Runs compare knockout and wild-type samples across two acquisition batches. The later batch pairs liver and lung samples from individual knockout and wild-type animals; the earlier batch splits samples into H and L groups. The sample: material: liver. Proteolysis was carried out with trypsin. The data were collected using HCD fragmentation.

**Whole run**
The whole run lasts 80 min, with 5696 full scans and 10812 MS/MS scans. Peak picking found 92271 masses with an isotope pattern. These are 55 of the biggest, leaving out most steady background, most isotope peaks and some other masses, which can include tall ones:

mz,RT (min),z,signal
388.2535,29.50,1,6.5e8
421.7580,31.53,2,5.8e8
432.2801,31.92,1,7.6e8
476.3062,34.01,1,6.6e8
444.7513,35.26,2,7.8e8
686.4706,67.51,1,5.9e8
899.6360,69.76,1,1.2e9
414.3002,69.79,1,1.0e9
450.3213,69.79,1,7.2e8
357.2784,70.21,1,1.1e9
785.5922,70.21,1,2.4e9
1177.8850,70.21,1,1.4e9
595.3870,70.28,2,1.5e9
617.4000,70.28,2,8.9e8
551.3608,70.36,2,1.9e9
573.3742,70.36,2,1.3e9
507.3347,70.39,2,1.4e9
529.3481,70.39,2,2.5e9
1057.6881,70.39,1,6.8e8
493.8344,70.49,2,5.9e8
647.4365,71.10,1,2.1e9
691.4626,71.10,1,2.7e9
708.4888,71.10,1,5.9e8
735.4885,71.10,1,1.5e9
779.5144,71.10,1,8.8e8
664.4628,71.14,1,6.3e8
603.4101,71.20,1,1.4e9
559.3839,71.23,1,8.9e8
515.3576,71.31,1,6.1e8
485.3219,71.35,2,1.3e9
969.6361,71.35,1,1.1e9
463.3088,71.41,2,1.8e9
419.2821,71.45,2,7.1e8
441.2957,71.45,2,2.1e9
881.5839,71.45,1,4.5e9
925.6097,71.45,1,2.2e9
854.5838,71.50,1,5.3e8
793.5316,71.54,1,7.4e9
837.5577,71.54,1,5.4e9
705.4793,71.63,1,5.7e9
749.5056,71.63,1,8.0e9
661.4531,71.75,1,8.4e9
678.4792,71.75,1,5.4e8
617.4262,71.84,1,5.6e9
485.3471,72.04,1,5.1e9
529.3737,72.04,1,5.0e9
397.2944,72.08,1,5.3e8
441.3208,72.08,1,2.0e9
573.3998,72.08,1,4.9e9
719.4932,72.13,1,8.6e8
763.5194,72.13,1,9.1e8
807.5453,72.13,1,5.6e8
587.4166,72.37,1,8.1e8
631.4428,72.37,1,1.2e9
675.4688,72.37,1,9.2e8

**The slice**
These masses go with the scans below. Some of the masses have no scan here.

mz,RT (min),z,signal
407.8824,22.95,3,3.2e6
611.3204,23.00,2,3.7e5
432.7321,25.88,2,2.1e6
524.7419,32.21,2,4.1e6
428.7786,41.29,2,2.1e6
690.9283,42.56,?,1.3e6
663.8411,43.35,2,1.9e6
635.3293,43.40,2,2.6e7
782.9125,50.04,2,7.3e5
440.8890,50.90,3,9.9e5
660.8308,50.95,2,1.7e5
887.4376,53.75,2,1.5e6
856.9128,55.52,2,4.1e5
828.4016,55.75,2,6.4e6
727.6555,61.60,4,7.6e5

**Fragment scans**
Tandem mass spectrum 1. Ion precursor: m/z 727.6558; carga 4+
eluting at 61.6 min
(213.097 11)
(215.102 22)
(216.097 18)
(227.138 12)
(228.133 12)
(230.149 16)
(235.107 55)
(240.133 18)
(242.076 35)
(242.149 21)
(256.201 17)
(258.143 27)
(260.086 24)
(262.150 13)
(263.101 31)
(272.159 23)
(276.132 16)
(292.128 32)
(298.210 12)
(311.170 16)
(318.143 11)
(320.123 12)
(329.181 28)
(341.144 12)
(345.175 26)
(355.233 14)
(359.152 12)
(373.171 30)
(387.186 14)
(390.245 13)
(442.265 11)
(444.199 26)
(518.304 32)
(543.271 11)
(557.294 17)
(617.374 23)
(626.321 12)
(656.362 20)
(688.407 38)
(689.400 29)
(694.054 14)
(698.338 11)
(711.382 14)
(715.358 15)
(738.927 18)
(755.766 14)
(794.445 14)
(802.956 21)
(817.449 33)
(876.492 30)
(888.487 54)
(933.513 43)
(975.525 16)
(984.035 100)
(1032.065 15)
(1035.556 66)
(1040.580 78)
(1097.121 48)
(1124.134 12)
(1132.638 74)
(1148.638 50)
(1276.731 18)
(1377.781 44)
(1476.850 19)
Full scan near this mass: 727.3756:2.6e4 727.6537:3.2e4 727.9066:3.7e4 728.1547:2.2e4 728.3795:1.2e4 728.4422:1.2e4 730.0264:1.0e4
Sequences that fit:
1. TAVDSGIALLTNFQVTKLFAEAVQKSR (0.99)
Peak annotations:
  262.150 y2
  390.245 y3
  518.304 y4
  617.374 y5
  688.407 y6
  817.449 y7
  888.487 y8
  1035.556 y9
  1148.638 y10
  1276.731 y11
  1377.781 y12
  689.400 y12++
  1476.850 y13
  738.927 y13++
  802.956 y14++
  876.492 y15++
  933.513 y16++
  984.035 y17++
  656.362 y17+++
  1040.580 y18++
  694.054 y18+++
  1097.121 y19++
  1132.638 y20++
  272.159 b3
  387.186 b4
  715.358 b8
  794.445 y14-NH3++
  975.525 y17-NH3++
  1032.065 y18-NH3++
  1124.134 y20-NH3++
  215.102 VD internal
  216.097 TN internal
  228.133 QV internal
  230.149 TK internal
  240.133 SGI-H2O internal
  242.076 DSG-H2O internal
  242.149 GIA internal
  258.143 SGI internal
  260.086 DSG internal
  276.132 FQ internal
  298.210 IAL internal
  311.170 LTN-H2O internal
  329.181 LTN internal
  355.233 GIAL internal
  359.152 VDSG internal
  373.171 AVDS internal
  442.265 LLTN internal

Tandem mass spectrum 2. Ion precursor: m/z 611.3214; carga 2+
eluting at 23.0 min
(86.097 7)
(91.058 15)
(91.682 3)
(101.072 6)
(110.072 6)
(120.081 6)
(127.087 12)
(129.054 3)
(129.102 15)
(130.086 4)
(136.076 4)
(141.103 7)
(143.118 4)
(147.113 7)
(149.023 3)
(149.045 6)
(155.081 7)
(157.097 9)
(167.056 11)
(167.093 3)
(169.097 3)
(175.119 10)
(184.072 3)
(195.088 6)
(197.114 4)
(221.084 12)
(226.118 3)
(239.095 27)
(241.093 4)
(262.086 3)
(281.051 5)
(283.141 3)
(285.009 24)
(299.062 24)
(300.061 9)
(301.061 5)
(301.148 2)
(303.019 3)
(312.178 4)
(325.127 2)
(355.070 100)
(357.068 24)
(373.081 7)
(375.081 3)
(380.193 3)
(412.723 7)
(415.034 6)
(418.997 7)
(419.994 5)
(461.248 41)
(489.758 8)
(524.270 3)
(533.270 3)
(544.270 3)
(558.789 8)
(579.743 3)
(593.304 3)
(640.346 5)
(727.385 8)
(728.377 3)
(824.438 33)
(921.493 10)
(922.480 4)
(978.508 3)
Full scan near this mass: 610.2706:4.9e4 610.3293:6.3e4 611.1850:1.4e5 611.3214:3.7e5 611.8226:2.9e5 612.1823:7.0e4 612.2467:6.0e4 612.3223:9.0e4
Sequences that fit:
1. VGSGPPSGTGLHR (0.99)
Peak annotations:
  175.119 y1
  312.178 y2
  640.346 y6
  727.385 y7
  824.438 y8
  412.723 y8++
  921.493 y9
  461.248 y9++
  978.508 y10
  489.758 y10++
  533.270 y11++
  157.097 b2
  301.148 b4
  524.270 b12++
  226.118 b3-H2O
  283.141 b4-H2O
  380.193 b5-H2O
  129.102 a2
  86.097 immonium L/I
  110.072 immonium H

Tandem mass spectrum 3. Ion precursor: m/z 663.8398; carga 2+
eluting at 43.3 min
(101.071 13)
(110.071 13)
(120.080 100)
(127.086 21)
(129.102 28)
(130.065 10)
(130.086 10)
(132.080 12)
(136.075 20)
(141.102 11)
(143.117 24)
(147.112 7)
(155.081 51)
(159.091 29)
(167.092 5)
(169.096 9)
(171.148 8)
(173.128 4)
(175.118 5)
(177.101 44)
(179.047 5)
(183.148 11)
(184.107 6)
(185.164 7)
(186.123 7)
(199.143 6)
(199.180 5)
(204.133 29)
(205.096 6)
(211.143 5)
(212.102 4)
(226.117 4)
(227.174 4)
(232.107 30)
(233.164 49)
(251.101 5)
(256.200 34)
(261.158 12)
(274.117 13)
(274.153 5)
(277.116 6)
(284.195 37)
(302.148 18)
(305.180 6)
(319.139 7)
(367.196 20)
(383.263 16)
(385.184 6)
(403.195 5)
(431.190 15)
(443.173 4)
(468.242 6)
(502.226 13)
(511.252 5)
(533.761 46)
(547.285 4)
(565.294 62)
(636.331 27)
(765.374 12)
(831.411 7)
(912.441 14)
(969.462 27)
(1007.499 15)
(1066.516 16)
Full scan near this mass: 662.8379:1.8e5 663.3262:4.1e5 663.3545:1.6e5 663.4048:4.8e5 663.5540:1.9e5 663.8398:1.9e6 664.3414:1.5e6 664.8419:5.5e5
Sequences that fit: not identified

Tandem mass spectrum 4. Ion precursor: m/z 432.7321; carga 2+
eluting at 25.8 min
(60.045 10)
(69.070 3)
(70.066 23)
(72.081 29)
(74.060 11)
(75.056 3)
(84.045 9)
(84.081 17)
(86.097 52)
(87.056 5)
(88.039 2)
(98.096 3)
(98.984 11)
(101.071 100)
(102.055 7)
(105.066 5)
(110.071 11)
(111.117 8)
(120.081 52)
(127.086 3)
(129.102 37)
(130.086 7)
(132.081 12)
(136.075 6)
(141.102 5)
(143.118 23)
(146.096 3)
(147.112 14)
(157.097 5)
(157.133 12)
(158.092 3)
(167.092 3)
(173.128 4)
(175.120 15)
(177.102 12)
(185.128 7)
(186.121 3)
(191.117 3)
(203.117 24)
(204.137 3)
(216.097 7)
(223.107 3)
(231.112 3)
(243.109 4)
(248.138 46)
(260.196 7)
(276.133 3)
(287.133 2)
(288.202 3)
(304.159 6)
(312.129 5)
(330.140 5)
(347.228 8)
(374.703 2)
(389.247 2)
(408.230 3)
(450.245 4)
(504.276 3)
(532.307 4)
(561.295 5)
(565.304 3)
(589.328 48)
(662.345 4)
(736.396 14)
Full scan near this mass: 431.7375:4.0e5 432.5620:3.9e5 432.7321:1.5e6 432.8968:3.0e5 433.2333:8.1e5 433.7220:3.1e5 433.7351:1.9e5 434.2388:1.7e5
Sequences that fit:
1. [Carbamidomethyl]-AFGGQSLK (0.85)
Peak annotations:
  147.112 y1
  260.196 y2
  347.228 y3
  532.307 y5
  589.328 y6
  736.396 y7
  276.133 b2
  129.102 y1-H2O
  130.086 y1-NH3
  101.071 a1
  248.138 a2
  216.097 QS internal
  243.109 GGQ internal
  330.140 GGQS internal
  60.045 immonium S
  84.045 immonium Q-NH3
  84.081 immonium K-NH3
  86.097 immonium L/I
  120.081 immonium F

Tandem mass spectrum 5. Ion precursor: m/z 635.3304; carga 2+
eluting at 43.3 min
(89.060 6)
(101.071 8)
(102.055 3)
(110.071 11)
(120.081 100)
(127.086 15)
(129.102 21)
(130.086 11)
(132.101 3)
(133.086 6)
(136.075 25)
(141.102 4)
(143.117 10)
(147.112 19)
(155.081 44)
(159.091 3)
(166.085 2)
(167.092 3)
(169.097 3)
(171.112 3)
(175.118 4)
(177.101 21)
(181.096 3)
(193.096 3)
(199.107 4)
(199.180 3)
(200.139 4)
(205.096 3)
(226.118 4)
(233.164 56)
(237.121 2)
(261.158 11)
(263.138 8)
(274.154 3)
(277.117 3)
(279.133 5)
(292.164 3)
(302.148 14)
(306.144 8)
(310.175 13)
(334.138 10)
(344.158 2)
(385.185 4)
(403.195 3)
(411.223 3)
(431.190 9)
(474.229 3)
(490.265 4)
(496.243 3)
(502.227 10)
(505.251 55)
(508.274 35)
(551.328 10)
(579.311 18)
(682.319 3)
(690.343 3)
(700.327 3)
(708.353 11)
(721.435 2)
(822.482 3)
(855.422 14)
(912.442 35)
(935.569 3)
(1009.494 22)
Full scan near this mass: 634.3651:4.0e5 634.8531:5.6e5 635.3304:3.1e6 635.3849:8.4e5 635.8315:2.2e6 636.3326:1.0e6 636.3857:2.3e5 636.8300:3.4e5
Sequences that fit:
1. FLPGFEAPTYK (0.99)
Peak annotations:
  147.112 y1
  310.175 y2
  411.223 y3
  508.274 y4
  579.311 y5
  708.353 y6
  855.422 y7
  912.442 y8
  1009.494 y9
  505.251 y9++
  261.158 b2
  129.102 y1-H2O
  130.086 y1-NH3
  292.164 y2-H2O
  490.265 y4-H2O
  690.343 y6-H2O
  496.243 y9-H2O++
  233.164 a2
  127.086 PG-CO internal
  141.102 AP-CO internal
  155.081 PG internal
  169.097 AP internal
  171.112 PT-CO internal
  177.101 GF-CO internal
  181.096 PT-H2O internal
  199.107 PT internal
  205.096 GF internal
  277.117 FE internal
  302.148 PGF internal
  334.138 GFE internal
  431.190 PGFE internal
  502.227 PGFEA internal
  102.055 immonium E
  120.081 immonium F
  136.075 immonium Y

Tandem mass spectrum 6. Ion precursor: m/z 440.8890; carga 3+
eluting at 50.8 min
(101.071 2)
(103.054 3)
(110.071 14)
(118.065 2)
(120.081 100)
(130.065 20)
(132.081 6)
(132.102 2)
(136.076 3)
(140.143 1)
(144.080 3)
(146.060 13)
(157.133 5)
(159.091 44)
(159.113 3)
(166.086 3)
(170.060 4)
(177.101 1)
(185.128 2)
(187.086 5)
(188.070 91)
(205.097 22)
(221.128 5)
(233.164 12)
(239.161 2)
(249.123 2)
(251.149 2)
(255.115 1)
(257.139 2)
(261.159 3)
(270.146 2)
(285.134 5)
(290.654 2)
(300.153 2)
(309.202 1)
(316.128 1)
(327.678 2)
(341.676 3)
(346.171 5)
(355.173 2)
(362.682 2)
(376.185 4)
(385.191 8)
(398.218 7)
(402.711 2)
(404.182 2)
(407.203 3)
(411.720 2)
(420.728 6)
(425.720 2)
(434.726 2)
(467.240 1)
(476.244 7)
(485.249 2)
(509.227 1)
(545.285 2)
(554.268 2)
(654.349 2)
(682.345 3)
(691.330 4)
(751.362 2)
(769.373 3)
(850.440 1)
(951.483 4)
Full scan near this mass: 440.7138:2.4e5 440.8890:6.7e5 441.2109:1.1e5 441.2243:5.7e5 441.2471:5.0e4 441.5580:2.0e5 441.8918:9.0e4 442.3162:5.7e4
Sequences that fit:
1. FLHFHSVTFW (0.99)
Peak annotations:
  205.097 y1
  261.159 b2
  398.218 b3
  545.285 b4
  682.345 b5
  341.676 b5++
  769.373 b6
  385.191 b6++
  434.726 b7++
  485.249 b8++
  187.086 y1-H2O
  751.362 b6-H2O
  376.185 b6-H2O++
  850.440 b7-H2O
  425.720 b7-H2O++
  951.483 b8-H2O
  476.244 b8-H2O++
  233.164 a2
  654.349 a5
  221.128 TF-CO internal
  249.123 TF internal
  251.149 LH internal
  257.139 HF-CO internal
  285.134 HF internal
  509.227 HFHS internal
  110.071 immonium H
  120.081 immonium F
  159.091 immonium W

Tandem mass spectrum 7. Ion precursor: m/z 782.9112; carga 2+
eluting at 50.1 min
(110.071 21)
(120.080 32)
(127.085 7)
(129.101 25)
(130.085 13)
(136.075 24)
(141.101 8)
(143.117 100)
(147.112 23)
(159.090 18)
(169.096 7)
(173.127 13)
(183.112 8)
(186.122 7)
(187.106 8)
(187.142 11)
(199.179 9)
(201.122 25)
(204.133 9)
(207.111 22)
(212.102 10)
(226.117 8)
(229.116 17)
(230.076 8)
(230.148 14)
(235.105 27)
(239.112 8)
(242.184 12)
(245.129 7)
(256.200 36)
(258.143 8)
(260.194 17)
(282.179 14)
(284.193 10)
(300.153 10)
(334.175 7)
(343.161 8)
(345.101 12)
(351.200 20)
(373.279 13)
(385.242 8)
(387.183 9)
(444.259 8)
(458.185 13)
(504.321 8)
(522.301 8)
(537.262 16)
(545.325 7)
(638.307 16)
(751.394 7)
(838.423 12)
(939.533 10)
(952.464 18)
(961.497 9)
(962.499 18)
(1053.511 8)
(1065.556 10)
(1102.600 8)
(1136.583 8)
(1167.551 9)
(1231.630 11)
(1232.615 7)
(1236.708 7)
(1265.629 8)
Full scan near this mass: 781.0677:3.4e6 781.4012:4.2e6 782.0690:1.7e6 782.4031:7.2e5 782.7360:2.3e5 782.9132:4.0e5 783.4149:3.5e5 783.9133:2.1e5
Sequences that fit:
1. LSVEALNSLTGEFK[Carbamidomethyl] (0.40)
2. LSVEALNSLTGE[Carbamidomethyl]FK (0.10)
The fragments leave the site open.
Peak annotations (best match):
  204.133 y1
  351.200 y2
  537.262 y4
  638.307 y5
  751.394 y6
  838.423 y7
  952.464 y8
  1065.556 y9
  1136.583 y10
  1265.629 y11
  201.122 b2
  186.122 y1-H2O
  187.106 y1-NH3
  334.175 y2-NH3
  183.112 b2-H2O
  282.179 b3-H2O
  173.127 a2
  300.153 VEA internal
  387.183 SVEA internal
  120.080 immonium F

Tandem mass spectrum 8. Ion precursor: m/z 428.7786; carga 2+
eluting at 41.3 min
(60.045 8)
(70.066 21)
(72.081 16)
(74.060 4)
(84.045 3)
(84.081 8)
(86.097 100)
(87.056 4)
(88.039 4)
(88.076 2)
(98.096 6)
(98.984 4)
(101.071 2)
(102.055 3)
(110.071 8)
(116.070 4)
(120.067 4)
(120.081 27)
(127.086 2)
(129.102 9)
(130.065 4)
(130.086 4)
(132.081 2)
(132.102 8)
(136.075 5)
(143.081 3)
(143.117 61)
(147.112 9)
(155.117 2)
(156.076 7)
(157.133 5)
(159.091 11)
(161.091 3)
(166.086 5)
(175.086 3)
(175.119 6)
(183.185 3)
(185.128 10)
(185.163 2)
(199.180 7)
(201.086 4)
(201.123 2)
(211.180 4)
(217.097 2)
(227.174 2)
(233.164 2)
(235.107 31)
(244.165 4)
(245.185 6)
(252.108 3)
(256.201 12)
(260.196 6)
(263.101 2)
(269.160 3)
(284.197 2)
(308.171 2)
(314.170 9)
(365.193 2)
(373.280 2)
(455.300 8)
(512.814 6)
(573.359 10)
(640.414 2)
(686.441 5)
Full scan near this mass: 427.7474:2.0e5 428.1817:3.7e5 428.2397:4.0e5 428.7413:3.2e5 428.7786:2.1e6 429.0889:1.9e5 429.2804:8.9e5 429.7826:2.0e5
Sequences that fit:
1. [Carbamidomethyl]-LLAEILK (0.50)
2. [Carbamidomethyl]-LLAELLK (0.15)
These differ only by I and L, which have the same mass.
Peak annotations (best match):
  147.112 y1
  260.196 y2
  373.280 y3
  573.359 y5
  686.441 y6
  284.197 b2
  129.102 y1-H2O
  130.086 y1-NH3
  143.117 a1
  256.201 a2
  314.170 LAE internal
  84.045 immonium E-H2O
  84.081 immonium K-NH3
  86.097 immonium L/I
  102.055 immonium E

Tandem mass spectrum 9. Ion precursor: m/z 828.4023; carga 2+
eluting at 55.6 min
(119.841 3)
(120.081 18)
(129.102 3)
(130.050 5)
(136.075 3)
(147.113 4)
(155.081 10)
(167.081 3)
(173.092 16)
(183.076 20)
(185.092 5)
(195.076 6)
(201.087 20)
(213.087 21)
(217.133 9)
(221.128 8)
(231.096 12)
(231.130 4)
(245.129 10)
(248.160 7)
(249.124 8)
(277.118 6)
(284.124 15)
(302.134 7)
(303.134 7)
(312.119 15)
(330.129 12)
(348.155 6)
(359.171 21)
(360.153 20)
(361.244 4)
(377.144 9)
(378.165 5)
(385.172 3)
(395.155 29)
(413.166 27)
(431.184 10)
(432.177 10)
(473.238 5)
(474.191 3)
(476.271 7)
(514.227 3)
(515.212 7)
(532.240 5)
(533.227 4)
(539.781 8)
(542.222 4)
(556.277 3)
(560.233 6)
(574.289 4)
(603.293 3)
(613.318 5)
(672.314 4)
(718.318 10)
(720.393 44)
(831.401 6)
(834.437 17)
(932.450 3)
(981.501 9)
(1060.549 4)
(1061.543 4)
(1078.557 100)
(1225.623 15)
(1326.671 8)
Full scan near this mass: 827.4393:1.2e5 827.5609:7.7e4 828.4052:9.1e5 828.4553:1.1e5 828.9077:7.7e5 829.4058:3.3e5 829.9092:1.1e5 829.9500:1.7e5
Sequences that fit:
1. EAETFPFNPFDLTK (0.99)
Peak annotations:
  147.113 y1
  248.160 y2
  361.244 y3
  476.271 y4
  720.393 y6
  834.437 y7
  981.501 y8
  1078.557 y9
  539.781 y9++
  1225.623 y10
  613.318 y10++
  1326.671 y11
  201.087 b2
  330.129 b3
  129.102 y1-H2O
  1060.549 y9-H2O
  183.076 b2-H2O
  312.119 b3-H2O
  413.166 b4-H2O
  560.233 b5-H2O
  173.092 a2
  302.134 a3
  213.087 ET-H2O internal
  217.133 FP-CO internal
  221.128 TF-CO internal
  231.096 ET internal
  245.129 FP internal
  249.124 TF internal
  359.171 PFN internal
  360.153 PFD internal
  378.165 ETF internal
  473.238 PFDL internal
  574.289 PFDLT internal
  603.293 PFNPF internal
  718.318 PFNPFD internal
  120.081 immonium F

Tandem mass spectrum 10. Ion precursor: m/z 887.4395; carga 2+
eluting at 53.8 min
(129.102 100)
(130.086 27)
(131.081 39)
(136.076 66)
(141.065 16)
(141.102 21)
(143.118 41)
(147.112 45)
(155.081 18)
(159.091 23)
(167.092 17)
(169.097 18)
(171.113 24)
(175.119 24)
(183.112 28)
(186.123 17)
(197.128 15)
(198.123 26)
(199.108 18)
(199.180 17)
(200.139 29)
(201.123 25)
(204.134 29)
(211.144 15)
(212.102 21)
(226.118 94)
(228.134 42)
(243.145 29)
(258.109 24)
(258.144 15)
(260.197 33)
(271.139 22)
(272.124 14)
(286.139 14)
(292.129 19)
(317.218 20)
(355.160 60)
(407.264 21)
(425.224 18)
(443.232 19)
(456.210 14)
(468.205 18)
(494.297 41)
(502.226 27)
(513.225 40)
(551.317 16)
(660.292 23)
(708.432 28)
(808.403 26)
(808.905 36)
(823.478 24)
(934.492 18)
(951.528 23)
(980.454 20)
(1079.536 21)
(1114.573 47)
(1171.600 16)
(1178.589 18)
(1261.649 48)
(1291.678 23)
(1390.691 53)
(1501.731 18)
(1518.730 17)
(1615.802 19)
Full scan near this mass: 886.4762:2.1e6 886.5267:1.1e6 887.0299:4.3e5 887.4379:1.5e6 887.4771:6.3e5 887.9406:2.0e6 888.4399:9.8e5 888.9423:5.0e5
Sequences that fit:
1. [Carbamidomethyl]-TPQEFYQDTLSFLK (0.90)
Peak annotations:
  147.112 y1
  260.197 y2
  407.264 y3
  494.297 y4
  708.432 y6
  951.528 y8
  1114.573 y9
  1261.649 y10
  1390.691 y11
  1518.730 y12
  1615.802 y13
  808.403 y13++
  513.225 b4
  660.292 b5
  129.102 y1-H2O
  130.086 y1-NH3
  934.492 y8-NH3
  1501.731 y12-NH3
  131.081 a1
  228.134 a2
  355.160 PQE internal
  502.226 PQEF internal
  136.076 immonium Y
  808.905 y13++ M+1

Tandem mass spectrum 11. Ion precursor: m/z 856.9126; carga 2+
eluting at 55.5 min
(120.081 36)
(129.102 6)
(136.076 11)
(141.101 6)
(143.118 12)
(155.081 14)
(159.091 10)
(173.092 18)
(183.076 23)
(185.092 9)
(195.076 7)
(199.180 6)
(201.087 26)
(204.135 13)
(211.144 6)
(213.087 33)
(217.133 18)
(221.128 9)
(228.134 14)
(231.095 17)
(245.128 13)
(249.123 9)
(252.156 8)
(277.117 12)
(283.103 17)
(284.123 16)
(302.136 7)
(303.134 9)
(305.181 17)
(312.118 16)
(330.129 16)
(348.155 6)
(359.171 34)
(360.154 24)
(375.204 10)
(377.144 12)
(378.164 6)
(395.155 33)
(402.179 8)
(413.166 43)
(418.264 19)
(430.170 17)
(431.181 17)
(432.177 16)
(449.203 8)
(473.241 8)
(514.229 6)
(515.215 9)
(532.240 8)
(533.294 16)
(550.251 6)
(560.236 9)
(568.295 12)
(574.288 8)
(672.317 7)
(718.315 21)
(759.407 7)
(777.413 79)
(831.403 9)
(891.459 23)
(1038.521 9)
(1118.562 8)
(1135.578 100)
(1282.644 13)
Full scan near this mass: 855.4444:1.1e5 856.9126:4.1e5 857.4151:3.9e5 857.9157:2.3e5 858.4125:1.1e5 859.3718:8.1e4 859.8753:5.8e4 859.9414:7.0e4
Sequences that fit: unassigned

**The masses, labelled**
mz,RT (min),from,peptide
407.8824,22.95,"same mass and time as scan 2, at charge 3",VGSGPPSGTGLHR
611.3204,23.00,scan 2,VGSGPPSGTGLHR
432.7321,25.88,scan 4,[Carbamidomethyl]-AFGGQSLK
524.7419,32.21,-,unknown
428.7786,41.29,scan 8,[Carbamidomethyl]-LLAEILK (uncertain)
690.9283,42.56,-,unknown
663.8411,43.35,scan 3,unknown
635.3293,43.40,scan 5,FLPGFEAPTYK
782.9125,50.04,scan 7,LSVEALNSLTGEFK[Carbamidomethyl] (only a guess)
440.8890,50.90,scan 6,FLHFHSVTFW
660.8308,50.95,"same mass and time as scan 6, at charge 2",FLHFHSVTFW
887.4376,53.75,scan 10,[Carbamidomethyl]-TPQEFYQDTLSFLK
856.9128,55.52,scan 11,unknown
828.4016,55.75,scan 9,EAETFPFNPFDLTK
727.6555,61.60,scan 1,TAVDSGIALLTNFQVTKLFAEAVQKSR